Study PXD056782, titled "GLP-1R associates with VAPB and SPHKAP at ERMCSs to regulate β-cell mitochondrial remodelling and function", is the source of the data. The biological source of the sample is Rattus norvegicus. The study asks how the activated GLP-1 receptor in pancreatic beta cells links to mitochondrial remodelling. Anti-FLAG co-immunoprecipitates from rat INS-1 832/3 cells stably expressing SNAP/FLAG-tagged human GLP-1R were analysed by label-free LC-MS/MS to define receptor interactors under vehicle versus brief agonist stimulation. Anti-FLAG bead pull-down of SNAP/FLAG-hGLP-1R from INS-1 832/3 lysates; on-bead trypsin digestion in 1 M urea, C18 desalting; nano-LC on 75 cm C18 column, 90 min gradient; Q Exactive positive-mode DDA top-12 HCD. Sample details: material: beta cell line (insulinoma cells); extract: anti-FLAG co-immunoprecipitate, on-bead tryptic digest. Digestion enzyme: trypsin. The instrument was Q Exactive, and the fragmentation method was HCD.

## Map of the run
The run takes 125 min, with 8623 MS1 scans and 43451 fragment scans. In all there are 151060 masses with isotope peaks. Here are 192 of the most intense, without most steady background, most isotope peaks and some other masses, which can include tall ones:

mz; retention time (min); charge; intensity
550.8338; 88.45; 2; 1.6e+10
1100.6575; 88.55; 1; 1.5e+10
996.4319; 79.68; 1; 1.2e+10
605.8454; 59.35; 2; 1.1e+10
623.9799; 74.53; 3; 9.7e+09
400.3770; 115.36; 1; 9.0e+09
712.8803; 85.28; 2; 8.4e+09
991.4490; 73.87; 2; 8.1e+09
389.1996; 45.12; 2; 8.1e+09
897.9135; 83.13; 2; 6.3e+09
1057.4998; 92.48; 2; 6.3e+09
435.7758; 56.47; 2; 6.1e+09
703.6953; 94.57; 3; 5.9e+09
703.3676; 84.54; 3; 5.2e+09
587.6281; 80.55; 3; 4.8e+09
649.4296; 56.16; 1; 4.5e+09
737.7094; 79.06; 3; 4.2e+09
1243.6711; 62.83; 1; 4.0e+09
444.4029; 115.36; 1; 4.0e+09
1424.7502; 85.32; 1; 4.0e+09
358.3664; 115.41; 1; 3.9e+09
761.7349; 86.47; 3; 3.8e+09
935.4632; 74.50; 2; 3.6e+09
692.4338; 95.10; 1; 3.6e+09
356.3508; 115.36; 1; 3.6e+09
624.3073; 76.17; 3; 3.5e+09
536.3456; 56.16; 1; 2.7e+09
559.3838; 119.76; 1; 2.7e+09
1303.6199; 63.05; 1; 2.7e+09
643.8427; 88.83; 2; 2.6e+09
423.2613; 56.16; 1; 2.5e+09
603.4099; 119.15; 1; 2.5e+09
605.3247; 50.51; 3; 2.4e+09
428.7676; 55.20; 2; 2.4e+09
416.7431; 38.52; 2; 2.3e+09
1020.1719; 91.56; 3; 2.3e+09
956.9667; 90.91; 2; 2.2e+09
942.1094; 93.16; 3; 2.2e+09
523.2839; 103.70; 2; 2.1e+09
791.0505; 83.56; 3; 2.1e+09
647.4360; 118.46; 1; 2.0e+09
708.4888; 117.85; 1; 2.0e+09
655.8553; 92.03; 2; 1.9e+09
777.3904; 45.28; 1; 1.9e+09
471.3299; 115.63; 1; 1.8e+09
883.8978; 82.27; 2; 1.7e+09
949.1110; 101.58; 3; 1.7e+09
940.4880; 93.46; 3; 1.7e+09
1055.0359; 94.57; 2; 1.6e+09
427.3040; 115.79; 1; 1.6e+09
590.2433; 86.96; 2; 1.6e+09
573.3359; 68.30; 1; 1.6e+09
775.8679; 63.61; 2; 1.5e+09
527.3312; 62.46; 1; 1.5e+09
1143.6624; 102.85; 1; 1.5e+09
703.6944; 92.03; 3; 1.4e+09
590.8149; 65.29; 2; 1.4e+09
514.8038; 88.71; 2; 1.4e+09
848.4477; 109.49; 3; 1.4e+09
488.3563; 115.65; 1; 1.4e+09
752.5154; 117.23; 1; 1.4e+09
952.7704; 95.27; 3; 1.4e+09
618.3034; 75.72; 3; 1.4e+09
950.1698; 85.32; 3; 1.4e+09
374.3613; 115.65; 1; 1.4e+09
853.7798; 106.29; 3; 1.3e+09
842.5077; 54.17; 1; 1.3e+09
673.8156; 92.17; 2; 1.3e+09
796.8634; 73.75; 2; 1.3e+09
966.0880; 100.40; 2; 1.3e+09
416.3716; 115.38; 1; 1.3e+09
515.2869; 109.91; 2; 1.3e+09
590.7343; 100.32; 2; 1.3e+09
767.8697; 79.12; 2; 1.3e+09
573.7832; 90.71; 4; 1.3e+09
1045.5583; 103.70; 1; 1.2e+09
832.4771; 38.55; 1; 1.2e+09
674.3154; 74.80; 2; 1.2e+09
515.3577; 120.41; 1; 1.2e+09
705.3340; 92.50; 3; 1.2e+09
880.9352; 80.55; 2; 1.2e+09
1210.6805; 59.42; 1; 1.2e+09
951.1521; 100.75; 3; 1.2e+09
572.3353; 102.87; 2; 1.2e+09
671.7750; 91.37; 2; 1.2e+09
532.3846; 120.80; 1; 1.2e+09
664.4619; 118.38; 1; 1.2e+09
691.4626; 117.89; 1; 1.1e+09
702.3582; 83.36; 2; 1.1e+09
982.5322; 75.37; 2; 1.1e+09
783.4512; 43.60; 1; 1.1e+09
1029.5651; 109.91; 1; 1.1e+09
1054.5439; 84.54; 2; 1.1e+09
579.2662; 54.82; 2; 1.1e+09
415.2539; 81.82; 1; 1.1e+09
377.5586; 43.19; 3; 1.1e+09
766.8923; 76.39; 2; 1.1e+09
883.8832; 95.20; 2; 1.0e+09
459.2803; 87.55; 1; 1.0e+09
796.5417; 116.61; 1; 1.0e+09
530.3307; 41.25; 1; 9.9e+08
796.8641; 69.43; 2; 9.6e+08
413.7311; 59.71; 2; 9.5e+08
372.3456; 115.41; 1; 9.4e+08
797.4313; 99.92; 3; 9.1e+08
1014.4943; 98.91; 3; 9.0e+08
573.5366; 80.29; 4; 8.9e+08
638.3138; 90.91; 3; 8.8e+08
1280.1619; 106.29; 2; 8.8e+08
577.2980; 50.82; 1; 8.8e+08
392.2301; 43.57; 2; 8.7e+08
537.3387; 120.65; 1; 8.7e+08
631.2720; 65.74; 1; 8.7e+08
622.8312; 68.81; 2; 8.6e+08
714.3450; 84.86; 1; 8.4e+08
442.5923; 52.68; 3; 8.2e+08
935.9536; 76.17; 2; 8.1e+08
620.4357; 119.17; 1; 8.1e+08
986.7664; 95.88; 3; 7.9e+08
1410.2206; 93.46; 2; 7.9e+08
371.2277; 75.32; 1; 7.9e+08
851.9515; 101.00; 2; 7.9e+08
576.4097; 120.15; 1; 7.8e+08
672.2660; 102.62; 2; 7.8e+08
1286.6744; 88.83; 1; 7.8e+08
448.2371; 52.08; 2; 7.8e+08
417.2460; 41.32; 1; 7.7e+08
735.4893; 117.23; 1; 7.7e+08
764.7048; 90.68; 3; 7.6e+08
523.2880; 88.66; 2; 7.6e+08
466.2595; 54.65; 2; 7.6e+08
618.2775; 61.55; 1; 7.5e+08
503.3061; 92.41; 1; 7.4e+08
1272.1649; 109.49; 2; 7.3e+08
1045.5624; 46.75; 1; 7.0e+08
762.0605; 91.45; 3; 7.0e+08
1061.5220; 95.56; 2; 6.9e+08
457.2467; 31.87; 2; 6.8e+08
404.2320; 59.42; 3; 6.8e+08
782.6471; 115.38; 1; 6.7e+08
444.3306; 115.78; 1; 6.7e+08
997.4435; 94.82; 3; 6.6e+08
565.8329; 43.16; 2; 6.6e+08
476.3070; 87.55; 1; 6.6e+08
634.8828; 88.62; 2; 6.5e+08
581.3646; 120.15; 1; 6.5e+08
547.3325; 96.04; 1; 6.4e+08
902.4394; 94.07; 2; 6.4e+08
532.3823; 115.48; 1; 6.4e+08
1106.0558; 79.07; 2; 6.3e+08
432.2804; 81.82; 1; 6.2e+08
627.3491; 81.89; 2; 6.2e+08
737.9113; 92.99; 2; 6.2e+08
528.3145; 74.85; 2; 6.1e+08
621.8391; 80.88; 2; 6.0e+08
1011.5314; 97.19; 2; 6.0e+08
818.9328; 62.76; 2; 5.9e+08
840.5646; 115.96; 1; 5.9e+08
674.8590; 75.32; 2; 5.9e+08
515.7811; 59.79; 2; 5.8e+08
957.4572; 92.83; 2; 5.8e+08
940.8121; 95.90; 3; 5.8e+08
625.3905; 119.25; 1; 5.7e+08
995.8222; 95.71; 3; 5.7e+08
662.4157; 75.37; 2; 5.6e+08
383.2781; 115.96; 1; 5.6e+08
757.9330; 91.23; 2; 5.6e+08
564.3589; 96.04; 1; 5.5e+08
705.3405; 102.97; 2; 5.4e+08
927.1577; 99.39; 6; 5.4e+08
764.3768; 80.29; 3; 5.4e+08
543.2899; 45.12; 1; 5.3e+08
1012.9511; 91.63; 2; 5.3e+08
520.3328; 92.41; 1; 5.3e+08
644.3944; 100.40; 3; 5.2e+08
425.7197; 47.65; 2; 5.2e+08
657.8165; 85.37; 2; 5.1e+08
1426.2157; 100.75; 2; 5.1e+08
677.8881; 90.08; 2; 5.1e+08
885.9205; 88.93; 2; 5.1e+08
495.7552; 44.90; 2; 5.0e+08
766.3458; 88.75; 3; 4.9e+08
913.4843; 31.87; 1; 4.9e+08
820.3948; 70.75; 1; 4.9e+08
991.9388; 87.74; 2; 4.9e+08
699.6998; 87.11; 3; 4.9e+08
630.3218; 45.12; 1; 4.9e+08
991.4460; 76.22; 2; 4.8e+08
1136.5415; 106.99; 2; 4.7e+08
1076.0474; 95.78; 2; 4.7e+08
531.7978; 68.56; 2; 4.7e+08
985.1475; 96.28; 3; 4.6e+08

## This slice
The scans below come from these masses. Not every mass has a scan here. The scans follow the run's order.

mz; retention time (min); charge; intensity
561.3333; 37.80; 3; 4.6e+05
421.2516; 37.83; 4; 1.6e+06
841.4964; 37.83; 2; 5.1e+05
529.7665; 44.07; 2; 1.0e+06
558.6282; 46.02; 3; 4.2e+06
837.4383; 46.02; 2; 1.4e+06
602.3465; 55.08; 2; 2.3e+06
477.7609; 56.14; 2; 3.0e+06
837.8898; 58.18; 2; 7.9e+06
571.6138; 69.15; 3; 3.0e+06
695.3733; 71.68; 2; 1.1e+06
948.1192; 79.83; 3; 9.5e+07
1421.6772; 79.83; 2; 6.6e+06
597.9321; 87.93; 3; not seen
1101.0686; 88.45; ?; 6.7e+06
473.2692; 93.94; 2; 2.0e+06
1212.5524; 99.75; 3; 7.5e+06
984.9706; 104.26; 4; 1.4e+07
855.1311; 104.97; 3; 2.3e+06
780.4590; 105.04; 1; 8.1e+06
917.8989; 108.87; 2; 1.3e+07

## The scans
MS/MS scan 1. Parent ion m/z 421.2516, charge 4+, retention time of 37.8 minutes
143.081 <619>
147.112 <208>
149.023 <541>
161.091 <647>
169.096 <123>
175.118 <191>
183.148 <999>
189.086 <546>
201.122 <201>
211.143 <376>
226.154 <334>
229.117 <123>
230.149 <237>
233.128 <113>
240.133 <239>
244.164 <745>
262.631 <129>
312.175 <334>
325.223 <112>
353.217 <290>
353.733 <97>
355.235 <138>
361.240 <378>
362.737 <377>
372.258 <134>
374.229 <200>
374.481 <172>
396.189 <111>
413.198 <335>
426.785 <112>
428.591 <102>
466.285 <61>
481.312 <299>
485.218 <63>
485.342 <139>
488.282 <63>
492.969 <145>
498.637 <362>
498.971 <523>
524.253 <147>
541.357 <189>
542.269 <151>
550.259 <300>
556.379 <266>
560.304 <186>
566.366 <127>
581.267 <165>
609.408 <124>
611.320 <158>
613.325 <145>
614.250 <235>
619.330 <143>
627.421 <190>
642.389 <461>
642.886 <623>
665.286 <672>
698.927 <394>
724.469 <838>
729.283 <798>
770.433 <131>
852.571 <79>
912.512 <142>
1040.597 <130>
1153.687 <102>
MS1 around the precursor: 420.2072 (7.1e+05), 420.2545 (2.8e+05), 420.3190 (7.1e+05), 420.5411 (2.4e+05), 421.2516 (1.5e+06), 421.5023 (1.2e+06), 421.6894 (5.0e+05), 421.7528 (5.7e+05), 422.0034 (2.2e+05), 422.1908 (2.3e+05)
Top hit: STPLSDTKKPAALKPK
Match confidence: very strong, 99%
Annotation: 147.112 [y1], 161.091 [a2], 189.086 [b2], 226.154 [y2-H2O], 240.133 [int PAA], 244.164 [y2], 353.217 [int PAAL], 355.235 [y3-NH3], 361.240 [y10+++], 362.737 [y7++], 372.258 [y3], 374.229 [y14++++], 374.481 [y14++++ isotope], 413.198 [int PLSD], 426.785 [y8++], 428.591 [y12+++], 466.285 [y13+++], 481.312 [int PAALK], 485.342 [y4], 498.637 [y14+++], 498.971 [y14+++ isotope], 541.357 [y10++], 556.379 [y5], 627.421 [y6], 642.389 [y12++], 642.886 [y12++ isotope], 698.927 [y13++], 724.469 [y7], 852.571 [y8]

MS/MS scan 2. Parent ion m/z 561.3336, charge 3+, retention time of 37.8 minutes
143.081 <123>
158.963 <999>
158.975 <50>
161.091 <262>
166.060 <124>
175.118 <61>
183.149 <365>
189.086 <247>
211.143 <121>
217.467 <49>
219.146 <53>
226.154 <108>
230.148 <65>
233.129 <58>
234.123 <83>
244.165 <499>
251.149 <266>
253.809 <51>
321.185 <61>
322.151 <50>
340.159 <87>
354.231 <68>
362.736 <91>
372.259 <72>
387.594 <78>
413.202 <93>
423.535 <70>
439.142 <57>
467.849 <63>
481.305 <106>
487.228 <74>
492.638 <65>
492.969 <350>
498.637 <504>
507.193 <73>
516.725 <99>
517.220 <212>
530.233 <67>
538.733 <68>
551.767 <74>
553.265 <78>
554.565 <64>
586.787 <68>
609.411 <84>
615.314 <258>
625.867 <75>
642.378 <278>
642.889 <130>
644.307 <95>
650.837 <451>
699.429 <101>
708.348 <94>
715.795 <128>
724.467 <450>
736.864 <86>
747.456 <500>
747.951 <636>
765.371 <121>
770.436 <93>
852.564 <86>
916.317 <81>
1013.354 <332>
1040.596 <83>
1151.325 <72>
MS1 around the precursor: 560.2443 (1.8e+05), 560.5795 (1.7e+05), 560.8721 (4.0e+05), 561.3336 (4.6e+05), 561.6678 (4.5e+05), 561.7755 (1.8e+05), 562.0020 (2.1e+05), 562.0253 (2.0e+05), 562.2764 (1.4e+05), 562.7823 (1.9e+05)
The same neutral mass as scan 1, in a different charge state and at about the same time. Shared peaks include that scan's b2, y2, y3, y7, y7++, y8, y12++ and y14+++.
Top hit: STPLSDTKKPAALKPK
Match confidence: strong, 90%
Annotation: 161.091 [a2], 189.086 [b2], 226.154 [y2-H2O], 244.165 [y2], 362.736 [y7++], 372.259 [y3], 413.202 [int PLSD], 498.637 [y14+++], 642.378 [y12++], 724.467 [y7], 747.456 [y14++], 747.951 [y14++ isotope], 852.564 [y8]

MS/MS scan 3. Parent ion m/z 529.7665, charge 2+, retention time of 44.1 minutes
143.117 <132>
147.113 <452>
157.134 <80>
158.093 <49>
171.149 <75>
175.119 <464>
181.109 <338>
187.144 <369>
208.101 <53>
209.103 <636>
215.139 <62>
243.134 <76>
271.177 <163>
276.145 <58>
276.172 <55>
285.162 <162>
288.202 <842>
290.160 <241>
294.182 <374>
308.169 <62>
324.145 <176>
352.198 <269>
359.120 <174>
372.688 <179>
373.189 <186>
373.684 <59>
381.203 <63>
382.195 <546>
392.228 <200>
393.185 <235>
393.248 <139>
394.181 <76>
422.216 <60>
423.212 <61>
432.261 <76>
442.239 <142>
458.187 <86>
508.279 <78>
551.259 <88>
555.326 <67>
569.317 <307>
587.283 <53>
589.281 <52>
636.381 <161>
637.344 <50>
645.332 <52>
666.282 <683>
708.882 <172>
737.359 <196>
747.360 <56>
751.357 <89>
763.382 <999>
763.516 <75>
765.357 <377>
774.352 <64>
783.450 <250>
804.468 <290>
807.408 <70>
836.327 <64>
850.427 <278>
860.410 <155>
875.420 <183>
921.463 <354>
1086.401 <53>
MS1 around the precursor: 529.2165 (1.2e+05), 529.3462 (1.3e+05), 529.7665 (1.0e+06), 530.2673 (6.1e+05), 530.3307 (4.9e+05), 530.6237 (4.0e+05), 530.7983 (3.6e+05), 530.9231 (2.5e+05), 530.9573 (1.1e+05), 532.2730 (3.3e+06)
Top hit: HAVNEDVFK
Match confidence: very strong, 99%
Annotation: 147.113 [y1], 181.109 [a2], 209.103 [b2], 276.172 [y2-H2O], 290.160 [b3-H2O], 294.182 [y2], 308.169 [b3], 359.120 [int NED], 393.248 [y3], 422.216 [b4], 458.187 [int VNED], 508.279 [y4], 551.259 [b5], 666.282 [b6], 737.359 [a7], 751.357 [y6], 765.357 [b7], 850.427 [y7], 921.463 [y8]

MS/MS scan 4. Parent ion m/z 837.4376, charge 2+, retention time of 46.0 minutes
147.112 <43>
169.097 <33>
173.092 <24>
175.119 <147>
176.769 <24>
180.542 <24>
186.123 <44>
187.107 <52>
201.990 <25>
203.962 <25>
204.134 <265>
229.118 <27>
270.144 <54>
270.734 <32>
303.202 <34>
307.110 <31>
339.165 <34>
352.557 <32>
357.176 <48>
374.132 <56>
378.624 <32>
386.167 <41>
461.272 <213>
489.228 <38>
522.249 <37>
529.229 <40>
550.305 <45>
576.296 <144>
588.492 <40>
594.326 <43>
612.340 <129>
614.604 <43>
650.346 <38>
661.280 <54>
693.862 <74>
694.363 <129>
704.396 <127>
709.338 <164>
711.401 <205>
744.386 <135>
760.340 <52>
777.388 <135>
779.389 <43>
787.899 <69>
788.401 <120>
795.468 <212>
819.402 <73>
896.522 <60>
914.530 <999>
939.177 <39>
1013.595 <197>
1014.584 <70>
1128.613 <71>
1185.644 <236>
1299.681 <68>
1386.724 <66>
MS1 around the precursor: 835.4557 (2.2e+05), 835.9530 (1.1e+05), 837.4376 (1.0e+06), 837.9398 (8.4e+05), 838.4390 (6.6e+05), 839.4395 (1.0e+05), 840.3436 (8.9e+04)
Top hit: VSTSNGDVPLKDGTVGK
Match confidence: very strong, 99%
Annotation: 147.112 [y1], 169.097 [b2-H2O], 186.123 [y2-H2O], 187.107 [b2], 204.134 [y2], 270.144 [b3-H2O], 303.202 [y3], 357.176 [b4-H2O], 374.132 [int SNGD], 386.167 [int NGDV], 461.272 [y5], 489.228 [b5], 529.229 [b6-NH3], 576.296 [y6], 650.346 [y13++], 661.280 [b7], 693.862 [y14++], 704.396 [y7], 744.386 [y15++], 760.340 [b8], 779.389 [y16-NH3++], 787.899 [y16++], 788.401 [y16++ isotope], 896.522 [y9-H2O], 914.530 [y9], 1013.595 [y10], 1128.613 [y11], 1185.644 [y12], 1299.681 [y13], 1386.724 [y14]

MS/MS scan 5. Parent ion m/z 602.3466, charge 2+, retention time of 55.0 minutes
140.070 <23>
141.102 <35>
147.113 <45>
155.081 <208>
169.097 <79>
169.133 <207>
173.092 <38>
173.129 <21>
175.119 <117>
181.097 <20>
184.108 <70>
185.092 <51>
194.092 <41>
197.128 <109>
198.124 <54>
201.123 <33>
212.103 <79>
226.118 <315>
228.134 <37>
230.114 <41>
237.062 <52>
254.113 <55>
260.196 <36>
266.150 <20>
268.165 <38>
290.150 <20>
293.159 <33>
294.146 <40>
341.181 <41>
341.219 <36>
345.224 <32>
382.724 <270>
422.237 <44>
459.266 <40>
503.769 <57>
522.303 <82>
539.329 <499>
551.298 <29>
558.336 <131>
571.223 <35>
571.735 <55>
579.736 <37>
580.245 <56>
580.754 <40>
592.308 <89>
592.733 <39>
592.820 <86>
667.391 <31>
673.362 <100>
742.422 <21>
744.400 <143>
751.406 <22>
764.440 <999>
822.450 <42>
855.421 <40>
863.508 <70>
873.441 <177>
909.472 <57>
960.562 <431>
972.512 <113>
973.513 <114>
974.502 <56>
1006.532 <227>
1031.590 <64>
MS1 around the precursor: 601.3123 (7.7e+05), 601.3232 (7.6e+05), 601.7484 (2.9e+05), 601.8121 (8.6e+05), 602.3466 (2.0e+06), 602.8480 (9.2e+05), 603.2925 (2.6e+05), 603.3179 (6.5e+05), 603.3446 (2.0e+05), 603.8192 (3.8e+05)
Top hit: ATAPVPQPGPIR
Match confidence: very strong, 99%
Annotation: 141.102 [int AP-CO], 155.081 [b2-H2O], 169.097 [int AP], 169.133 [int PV-CO], 173.092 [b2], 175.119 [y1], 197.128 [int PV], 226.118 [b3-H2O], 268.165 [int APV], 341.181 [b4], 382.724 [y7++], 422.237 [b5-H2O], 522.303 [y5-NH3], 539.329 [y5], 667.391 [y6], 744.400 [b8-H2O], 764.440 [y7], 863.508 [y8], 960.562 [y9], 1031.590 [y10]

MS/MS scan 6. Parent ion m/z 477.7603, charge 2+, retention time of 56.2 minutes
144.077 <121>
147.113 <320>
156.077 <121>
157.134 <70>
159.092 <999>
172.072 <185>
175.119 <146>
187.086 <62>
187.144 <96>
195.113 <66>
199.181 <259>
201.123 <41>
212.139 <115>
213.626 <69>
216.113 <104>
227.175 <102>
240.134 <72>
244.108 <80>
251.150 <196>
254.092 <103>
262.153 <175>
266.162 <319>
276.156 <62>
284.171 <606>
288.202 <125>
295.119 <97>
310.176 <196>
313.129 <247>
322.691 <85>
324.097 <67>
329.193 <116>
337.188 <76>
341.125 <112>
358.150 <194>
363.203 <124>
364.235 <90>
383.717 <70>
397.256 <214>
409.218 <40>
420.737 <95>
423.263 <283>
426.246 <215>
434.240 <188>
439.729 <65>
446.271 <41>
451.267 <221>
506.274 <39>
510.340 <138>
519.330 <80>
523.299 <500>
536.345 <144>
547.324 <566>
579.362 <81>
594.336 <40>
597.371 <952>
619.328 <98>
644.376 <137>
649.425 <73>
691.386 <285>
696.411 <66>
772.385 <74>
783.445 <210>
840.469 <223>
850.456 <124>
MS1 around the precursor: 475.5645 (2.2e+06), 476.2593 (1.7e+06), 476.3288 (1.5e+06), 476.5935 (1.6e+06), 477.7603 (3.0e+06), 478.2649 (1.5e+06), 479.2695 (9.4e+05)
Top hit: NGWSLLHK
Match confidence: very strong, 99%
Annotation: 144.077 [a2], 147.113 [y1], 159.092 [Imm-W], 172.072 [b2], 199.181 [int LL-CO], 201.123 [int SL], 216.113 [int GW-CO], 227.175 [int LL], 244.108 [int GW], 251.150 [int LH], 266.162 [y2-H2O], 284.171 [y2], 341.125 [b3-NH3], 358.150 [b3], 364.235 [int LLH], 383.717 [y6-NH3++], 397.256 [y3], 420.737 [y7++], 451.267 [int SLLH], 510.340 [y4], 579.362 [y5-H2O], 597.371 [y5], 783.445 [y6], 840.469 [y7]
Probable second peptide in the scan: LPPPAAPPPAPPPGR (3+, m/z 477.94): 175.119 [y1], 329.193 [y3], 426.246 [y4], 523.299 [y5], 547.324 [b6], 594.336 [y6], 644.376 [b7], 691.386 [y7]

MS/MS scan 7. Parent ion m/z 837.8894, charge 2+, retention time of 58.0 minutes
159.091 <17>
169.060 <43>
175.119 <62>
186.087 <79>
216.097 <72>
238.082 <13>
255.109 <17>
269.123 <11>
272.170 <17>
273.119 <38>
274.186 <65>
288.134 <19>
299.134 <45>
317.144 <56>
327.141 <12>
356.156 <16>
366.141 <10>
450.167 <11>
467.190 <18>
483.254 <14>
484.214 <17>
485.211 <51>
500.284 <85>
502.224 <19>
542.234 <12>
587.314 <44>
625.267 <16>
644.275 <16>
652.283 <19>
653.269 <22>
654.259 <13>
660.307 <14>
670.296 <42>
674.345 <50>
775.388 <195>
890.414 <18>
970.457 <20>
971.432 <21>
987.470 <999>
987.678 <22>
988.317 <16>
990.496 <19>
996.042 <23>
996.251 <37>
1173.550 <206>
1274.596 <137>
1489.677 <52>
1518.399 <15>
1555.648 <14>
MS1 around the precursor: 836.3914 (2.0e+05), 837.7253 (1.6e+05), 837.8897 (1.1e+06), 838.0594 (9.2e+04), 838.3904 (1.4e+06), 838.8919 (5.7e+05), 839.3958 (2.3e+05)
Top hit: GQSQTWPDTSSPEVR
Match confidence: very strong, 99%
Annotation: 159.091 [Imm-W], 169.060 [b2-NH3], 175.119 [y1], 186.087 [b2], 216.097 [int QS], 255.109 [b3-H2O], 273.119 [b3], 274.186 [y2], 288.134 [int TW], 299.134 [int SQT-H2O], 317.144 [int SQT], 483.254 [y4-NH3], 484.214 [b5-H2O], 500.284 [y4], 502.224 [b5], 587.314 [y5], 670.296 [b6-H2O], 674.345 [y6], 775.388 [y7], 890.414 [y8], 987.470 [y9], 1173.550 [y10], 1274.596 [y11], 1489.677 [y13]

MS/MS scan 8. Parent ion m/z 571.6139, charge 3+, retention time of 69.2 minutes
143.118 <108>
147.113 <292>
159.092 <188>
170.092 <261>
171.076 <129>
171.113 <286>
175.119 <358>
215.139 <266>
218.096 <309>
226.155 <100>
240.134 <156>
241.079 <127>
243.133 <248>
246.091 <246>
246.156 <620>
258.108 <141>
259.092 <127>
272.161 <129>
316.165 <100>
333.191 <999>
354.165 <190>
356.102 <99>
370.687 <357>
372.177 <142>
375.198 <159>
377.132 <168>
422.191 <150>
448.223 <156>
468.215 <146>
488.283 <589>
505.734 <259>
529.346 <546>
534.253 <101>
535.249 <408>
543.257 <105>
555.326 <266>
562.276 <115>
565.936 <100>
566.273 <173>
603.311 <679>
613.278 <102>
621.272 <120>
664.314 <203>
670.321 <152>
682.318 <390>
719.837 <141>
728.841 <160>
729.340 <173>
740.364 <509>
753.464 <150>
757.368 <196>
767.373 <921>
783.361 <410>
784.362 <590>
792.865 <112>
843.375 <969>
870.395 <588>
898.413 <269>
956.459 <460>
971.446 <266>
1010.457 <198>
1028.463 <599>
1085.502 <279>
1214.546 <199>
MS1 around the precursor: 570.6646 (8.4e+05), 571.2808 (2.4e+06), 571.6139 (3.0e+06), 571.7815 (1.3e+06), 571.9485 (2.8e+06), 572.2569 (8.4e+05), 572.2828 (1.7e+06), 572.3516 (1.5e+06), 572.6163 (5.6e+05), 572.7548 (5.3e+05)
Top hit: KQELEEICHDLEAR
Match confidence: very strong, 99%
Annotation: 175.119 [y1], 240.134 [b2-NH3], 246.156 [y2], 354.165 [int ELE-H2O], 356.102 [int CHD], 370.687 [y6++], 372.177 [int ELE], 375.198 [y3], 422.191 [y7++], 488.283 [y4], 534.253 [y9-H2O++], 543.257 [y9++], 565.936 [precursor-NH3+++], 566.273 [precursor-NH3+++ isotope], 603.311 [y5], 613.278 [b10++], 664.314 [y11++], 719.837 [y12-H2O++], 728.841 [y12++], 729.340 [y12++ isotope], 740.364 [y6], 757.368 [b6], 784.362 [y13-NH3++], 792.865 [y13++], 843.375 [y7], 956.459 [y8], 1085.502 [y9], 1214.546 [y10]

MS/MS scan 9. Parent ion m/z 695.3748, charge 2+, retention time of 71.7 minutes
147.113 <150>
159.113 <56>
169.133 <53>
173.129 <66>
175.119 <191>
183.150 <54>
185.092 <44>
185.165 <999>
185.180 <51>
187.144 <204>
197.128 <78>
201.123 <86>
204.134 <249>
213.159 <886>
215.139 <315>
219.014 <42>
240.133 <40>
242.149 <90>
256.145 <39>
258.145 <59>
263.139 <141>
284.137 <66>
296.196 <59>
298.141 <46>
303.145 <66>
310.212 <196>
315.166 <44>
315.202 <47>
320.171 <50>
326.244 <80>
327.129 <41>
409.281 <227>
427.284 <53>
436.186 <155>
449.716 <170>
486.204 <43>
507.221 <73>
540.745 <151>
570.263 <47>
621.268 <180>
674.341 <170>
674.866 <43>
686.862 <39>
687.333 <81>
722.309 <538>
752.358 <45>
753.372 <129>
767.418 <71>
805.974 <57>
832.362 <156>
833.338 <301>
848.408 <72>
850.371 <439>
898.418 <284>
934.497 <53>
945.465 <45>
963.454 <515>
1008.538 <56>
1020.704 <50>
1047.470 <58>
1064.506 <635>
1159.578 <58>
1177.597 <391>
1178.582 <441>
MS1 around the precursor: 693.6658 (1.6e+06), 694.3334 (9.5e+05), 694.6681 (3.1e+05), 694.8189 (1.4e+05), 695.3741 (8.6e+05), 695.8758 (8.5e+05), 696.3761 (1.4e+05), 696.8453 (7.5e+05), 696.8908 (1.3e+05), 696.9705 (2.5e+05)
Top hit: LVLTLQTNACEGK
Match confidence: very strong, 99%
Annotation: 147.113 [y1], 185.165 [a2], 187.144 [int LT-CO], 197.128 [int LT-H2O], 204.134 [y2], 213.159 [b2], 215.139 [int LT], 242.149 [int LQ], 315.166 [y3-H2O], 326.244 [b3], 409.281 [b4-H2O], 436.186 [y4], 507.221 [y5], 621.268 [y6], 686.862 [precursor-NH3++], 722.309 [y7], 832.362 [y8-H2O], 833.338 [y8-NH3], 850.371 [y8], 963.454 [y9], 1047.470 [y10-NH3], 1064.506 [y10], 1159.578 [y11-H2O], 1177.597 [y11]

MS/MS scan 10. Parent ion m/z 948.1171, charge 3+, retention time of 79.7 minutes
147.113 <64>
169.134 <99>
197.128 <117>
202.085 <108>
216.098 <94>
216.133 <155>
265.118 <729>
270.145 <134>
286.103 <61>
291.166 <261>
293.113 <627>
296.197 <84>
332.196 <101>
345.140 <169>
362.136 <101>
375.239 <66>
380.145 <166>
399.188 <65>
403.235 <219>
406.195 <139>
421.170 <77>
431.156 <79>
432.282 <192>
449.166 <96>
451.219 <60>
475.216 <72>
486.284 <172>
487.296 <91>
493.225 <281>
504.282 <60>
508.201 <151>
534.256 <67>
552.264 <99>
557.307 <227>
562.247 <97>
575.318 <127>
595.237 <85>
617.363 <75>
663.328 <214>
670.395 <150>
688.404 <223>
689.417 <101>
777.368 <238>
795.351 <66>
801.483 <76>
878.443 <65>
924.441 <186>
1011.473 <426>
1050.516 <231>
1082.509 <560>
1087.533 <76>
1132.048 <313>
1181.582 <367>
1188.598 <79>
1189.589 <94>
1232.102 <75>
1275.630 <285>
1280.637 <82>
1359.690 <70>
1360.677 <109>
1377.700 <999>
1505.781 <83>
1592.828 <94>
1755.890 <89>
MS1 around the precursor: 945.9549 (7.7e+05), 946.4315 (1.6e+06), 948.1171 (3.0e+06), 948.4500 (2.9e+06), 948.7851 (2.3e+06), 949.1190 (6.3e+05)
Top hit: YESSLYSQEYSKPVVASFNGLSDGSK
Match confidence: very strong, 99%
Annotation: 147.113 [y1], 169.134 [int PV-CO], 197.128 [int PV], 216.098 [int SQ], 216.133 [y2-H2O], 265.118 [a2], 291.166 [y3], 293.113 [b2], 296.197 [int PVV], 345.140 [int SQE], 362.136 [b3-H2O], 380.145 [b3], 406.195 [y4], 421.170 [int QEY], 449.166 [b4-H2O], 451.219 [int SSLY], 475.216 [y5-H2O], 493.225 [y5], 508.201 [int YSQE], 562.247 [b5-H2O], 663.328 [y7], 777.368 [y8], 878.443 [y17++], 924.441 [y9], 1011.473 [y10], 1050.516 [y20++], 1082.509 [y11], 1132.048 [y21++], 1181.582 [y12], 1188.598 [y22++], 1232.102 [y23++], 1275.630 [y24++], 1280.637 [y13], 1359.690 [y14-H2O], 1360.677 [y14-NH3], 1377.700 [y14], 1505.781 [y15], 1592.828 [y16], 1755.890 [y17]

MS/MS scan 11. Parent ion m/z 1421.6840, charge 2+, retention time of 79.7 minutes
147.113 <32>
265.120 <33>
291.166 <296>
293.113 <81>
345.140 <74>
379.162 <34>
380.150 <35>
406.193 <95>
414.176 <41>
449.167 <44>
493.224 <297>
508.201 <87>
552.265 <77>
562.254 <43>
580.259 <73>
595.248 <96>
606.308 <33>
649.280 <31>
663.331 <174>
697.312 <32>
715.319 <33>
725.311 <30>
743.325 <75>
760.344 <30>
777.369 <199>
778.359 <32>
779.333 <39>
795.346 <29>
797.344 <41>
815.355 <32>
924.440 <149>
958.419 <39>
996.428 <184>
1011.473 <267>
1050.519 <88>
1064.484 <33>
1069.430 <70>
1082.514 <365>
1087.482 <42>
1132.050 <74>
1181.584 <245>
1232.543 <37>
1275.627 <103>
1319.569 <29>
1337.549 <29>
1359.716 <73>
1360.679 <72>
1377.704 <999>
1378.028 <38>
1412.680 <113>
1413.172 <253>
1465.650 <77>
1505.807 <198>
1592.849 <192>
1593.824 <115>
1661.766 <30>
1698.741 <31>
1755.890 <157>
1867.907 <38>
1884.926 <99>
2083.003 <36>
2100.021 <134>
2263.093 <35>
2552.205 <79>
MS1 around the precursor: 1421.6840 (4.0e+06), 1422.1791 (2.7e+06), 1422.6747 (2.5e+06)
The same neutral mass as scan 10, in a different charge state and at about the same time. Recurring here: that scan's y12, y14, y15, y16, y17, y20++, y21++ and y24++.
Top hit: YESSLYSQEYSKPVVASFNGLSDGSK
Match confidence: strong, 90%
Annotation: 147.113 [y1], 265.120 [a2], 291.166 [y3], 293.113 [b2], 345.140 [int SQE], 379.162 [int YSQ], 380.150 [b3], 406.193 [y4], 449.167 [b4-H2O], 493.224 [y5], 508.201 [int YSQE], 552.265 [a5], 562.254 [b5-H2O], 580.259 [b5], 606.308 [y6], 663.331 [y7], 725.311 [b6-H2O], 743.325 [b6], 760.344 [y8-NH3], 777.369 [y8], 924.440 [y9], 958.419 [b8], 1011.473 [y10], 1050.519 [y20++], 1064.484 [y11-H2O], 1082.514 [y11], 1132.050 [y21++], 1181.584 [y12], 1275.627 [y24++], 1337.549 [b11], 1360.679 [y14-NH3], 1377.704 [y14], 1412.680 [precursor-H2O++], 1413.172 [precursor-NH3++], 1465.650 [b12], 1505.807 [y15], 1592.849 [y16], 1661.766 [b14], 1755.890 [y17], 1867.907 [y18-NH3], 1884.926 [y18], 2083.003 [y20-NH3], 2100.021 [y20], 2263.093 [y21], 2552.205 [b23]

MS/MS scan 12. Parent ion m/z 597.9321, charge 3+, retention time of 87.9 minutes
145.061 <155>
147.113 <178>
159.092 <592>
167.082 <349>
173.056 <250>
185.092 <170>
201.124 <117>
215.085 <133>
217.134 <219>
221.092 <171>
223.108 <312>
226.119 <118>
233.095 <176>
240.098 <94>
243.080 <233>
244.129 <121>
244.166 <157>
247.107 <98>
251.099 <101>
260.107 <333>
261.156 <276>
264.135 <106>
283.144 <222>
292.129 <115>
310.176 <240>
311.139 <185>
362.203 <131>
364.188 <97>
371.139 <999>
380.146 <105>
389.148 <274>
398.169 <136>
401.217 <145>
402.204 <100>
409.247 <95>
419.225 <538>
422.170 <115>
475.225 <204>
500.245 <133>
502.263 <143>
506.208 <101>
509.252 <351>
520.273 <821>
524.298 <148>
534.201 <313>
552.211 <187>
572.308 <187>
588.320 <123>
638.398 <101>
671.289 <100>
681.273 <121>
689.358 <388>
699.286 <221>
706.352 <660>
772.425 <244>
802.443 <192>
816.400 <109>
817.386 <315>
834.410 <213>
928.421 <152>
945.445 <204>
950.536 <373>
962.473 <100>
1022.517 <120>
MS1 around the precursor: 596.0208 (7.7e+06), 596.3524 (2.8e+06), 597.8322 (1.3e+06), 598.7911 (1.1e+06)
Top hit: EMQYFMQQWTGTNK
Match confidence: very strong, 99%
Annotation: 147.113 [y1], 159.092 [Imm-W], 233.095 [a2], 243.080 [b2-H2O], 244.129 [y2-NH3], 260.107 [int MQ], 261.156 [y2], 264.135 [int QY-CO], 283.144 [int YF-CO], 292.129 [int QY], 311.139 [int YF], 362.203 [y3], 371.139 [b3-H2O], 389.148 [b3], 401.217 [y4-H2O], 419.225 [y4], 502.263 [y5-H2O], 520.273 [y5], 534.201 [b4-H2O], 552.211 [b4], 671.289 [a5], 681.273 [b5-H2O], 699.286 [b5], 706.352 [y6], 816.400 [y7-H2O], 817.386 [y7-NH3], 834.410 [y7], 945.445 [y8-NH3], 962.473 [y8]

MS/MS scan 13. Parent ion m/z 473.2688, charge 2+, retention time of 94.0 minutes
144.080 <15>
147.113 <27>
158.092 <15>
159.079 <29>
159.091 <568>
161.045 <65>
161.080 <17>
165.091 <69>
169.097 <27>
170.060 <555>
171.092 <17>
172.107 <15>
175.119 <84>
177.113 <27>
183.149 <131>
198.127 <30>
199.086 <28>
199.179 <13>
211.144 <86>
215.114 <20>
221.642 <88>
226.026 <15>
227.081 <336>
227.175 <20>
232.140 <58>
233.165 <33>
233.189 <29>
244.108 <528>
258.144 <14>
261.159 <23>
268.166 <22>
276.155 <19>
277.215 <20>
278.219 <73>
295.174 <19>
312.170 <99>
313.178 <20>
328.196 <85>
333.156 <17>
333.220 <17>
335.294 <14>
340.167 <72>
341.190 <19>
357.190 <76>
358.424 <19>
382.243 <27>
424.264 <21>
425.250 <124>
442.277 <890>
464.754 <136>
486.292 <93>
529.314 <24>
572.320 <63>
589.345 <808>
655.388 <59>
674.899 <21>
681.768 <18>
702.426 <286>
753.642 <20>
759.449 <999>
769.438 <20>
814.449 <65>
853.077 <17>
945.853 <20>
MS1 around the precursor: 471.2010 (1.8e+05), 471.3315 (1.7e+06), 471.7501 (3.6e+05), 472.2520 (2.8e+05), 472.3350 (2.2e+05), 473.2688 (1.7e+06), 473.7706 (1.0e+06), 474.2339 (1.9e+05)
Top hit: WGIFPIGR
Match confidence: very strong, 99%
Annotation: 158.092 [y1-NH3], 159.091 [Imm-W], 175.119 [y1], 183.149 [int PI-CO], 211.144 [int PI], 215.114 [y2-NH3], 221.642 [y4++], 232.140 [y2], 233.165 [int IF-CO], 244.108 [b2], 261.159 [int IF], 268.166 [int PIG], 295.174 [y5++], 328.196 [y3-NH3], 357.190 [b3], 424.264 [y4-H2O], 425.250 [y4-NH3], 442.277 [y4], 464.754 [precursor-NH3++], 572.320 [y5-NH3], 589.345 [y5], 702.426 [y6], 759.449 [y7]

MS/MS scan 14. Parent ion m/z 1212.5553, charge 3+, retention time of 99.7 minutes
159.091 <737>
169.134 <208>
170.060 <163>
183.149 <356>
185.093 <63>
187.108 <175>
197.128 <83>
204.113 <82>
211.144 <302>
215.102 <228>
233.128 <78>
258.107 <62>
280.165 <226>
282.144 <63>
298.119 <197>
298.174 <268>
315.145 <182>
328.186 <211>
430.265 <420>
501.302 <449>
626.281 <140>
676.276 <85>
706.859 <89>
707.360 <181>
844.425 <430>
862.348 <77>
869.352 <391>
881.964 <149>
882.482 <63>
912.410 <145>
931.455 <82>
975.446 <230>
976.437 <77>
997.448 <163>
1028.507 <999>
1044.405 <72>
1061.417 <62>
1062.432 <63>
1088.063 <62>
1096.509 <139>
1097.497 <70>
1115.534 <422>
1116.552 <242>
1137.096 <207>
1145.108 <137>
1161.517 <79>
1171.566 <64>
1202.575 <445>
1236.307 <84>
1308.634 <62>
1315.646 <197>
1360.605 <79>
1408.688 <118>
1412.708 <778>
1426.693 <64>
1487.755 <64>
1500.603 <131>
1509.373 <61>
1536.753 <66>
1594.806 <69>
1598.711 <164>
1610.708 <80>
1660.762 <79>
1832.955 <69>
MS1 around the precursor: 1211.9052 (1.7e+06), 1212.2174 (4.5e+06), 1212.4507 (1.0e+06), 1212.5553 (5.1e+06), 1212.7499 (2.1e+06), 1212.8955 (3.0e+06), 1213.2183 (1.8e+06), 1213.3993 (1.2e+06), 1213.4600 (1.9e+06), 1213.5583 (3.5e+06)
Top hit: WQEEMDEIWLKDESTDWPLSSPSPMDAPSVK picked at isotope +2
Match confidence: strong, 90%
Annotation: 159.091 [Imm-W], 183.149 [int PL-CO], 185.093 [int SP], 187.108 [int SV], 211.144 [int PL], 258.107 [int QE], 280.165 [int PLS-H2O], 282.144 [int PSP], 298.119 [b2-NH3], 298.174 [int PLS], 315.145 [b2], 430.265 [y4], 501.302 [y5], 706.859 [y14++], 707.360 [y14++ isotope], 844.425 [y8], 931.455 [y9], 1028.507 [y10], 1044.405 [b8-NH3], 1061.417 [b8], 1115.534 [y11], 1202.575 [y12], 1315.646 [y13], 1360.605 [b10], 1412.708 [y14]

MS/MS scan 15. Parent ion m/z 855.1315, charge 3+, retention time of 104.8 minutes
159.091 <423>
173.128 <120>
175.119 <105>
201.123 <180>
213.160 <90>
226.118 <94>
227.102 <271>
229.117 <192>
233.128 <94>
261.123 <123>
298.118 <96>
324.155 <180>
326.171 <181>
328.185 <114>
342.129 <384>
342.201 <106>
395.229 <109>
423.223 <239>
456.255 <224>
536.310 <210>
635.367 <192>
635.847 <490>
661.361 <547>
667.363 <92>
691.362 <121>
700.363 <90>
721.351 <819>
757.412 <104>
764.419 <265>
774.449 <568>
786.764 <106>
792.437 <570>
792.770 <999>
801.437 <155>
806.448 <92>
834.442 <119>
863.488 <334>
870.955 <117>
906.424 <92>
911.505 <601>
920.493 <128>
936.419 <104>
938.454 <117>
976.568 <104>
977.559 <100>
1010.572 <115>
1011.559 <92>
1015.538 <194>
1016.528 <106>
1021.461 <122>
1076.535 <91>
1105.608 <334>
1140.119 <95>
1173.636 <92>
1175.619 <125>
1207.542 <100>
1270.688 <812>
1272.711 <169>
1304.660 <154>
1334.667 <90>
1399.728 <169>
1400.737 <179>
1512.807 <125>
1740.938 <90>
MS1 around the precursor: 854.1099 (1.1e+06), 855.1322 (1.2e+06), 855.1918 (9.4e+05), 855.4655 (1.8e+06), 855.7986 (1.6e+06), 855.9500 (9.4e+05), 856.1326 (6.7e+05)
Top hit: STPPEVIVEVLEPYVHLTTANVR
Match confidence: very strong, 99%
Annotation: 175.119 [y1], 324.155 [int PPE], 326.171 [int PEV], 328.185 [int VEV], 342.201 [int EVI], 423.223 [int PPEV], 456.255 [y8++], 536.310 [int PPEVI], 635.847 [y11++], 661.361 [y6], 667.363 [int PEVIVE], 691.362 [y12-H2O++], 700.363 [y12++], 757.412 [y7-NH3], 774.449 [y7], 792.437 [y21+++], 792.770 [y21+++ isotope], 806.448 [y14++], 870.955 [y15++], 911.505 [y8], 920.493 [y16++], 1010.572 [y9], 1173.636 [y10], 1270.688 [y11], 1399.728 [y12], 1400.737 [y12 isotope], 1512.807 [y13], 1740.938 [y15]

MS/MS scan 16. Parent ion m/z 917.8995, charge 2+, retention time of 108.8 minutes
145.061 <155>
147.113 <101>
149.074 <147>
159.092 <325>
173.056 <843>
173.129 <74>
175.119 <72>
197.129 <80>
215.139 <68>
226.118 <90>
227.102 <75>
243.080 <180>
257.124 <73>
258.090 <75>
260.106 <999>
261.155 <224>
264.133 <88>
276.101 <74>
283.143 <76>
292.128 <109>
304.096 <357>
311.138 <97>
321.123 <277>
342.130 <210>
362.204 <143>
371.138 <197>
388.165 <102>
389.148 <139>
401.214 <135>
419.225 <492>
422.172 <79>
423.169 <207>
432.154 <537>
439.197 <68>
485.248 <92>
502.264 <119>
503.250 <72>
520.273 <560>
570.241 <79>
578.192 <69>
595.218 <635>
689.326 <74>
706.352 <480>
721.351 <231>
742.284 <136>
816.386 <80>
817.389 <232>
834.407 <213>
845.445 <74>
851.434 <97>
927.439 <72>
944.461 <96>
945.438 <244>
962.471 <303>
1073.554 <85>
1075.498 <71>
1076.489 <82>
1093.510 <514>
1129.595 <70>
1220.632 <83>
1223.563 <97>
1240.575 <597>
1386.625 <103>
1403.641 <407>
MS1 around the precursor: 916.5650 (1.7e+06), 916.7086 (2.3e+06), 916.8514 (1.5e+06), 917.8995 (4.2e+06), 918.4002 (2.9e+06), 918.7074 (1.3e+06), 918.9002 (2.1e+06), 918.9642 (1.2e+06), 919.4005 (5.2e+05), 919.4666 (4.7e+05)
Compared with scan 12, this peptide measures about 43.01 Da heavier. Recurring here: that scan's y1, y2, y3, y4, y5, y6, y7 and y8. Shifted by that mass: scan 12's b3 to 432.154, b4 to 595.218, b5 to 742.284.
Top hit: [+43.0058]-EMQYFMQQWTGTNK
Match confidence: strong, 90%
Annotation: 145.061 [a1], 147.113 [y1], 159.092 [Imm-W], 173.056 [b1], 257.124 [int QQ], 260.106 [int MQ], 261.155 [y2], 264.133 [int QY-CO], 276.101 [a2], 283.143 [int YF-CO], 292.128 [int QY], 304.096 [b2], 311.138 [int YF], 362.204 [y3], 388.165 [int MQQ], 401.214 [y4-H2O], 419.225 [y4], 423.169 [int MQY], 432.154 [b3], 439.197 [int QYF], 502.264 [y5-H2O], 503.250 [y5-NH3], 520.273 [y5], 570.241 [int MQYF], 578.192 [b4-NH3], 595.218 [b4], 689.326 [y6-NH3], 706.352 [y6], 742.284 [b5], 817.389 [y7-NH3], 834.407 [y7], 944.461 [y8-H2O], 945.438 [y8-NH3], 962.471 [y8], 1075.498 [y9-H2O], 1076.489 [y9-NH3], 1093.510 [y9], 1240.575 [y10], 1386.625 [y11-NH3], 1403.641 [y11]

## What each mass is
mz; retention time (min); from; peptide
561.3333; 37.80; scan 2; STPLSDTKKPAALKPK
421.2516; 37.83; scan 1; STPLSDTKKPAALKPK
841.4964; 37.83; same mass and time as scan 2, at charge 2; STPLSDTKKPAALKPK
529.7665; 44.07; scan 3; HAVNEDVFK
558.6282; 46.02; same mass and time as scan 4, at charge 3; VSTSNGDVPLKDGTVGK
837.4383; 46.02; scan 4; VSTSNGDVPLKDGTVGK
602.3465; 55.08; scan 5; ATAPVPQPGPIR
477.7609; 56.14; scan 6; NGWSLLHK
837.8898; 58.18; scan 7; GQSQTWPDTSSPEVR
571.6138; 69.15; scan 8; KQELEEICHDLEAR
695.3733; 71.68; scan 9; LVLTLQTNACEGK
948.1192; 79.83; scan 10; YESSLYSQEYSKPVVASFNGLSDGSK
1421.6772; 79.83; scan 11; YESSLYSQEYSKPVVASFNGLSDGSK
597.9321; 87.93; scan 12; EMQYFMQQWTGTNK
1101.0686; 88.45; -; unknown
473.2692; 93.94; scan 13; WGIFPIGR
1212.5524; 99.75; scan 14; WQEEMDEIWLKDESTDWPLSSPSPMDAPSVK picked at isotope +2
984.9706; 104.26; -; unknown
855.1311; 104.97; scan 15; STPPEVIVEVLEPYVHLTTANVR
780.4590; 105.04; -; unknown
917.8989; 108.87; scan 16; [+43.0058]-EMQYFMQQWTGTNK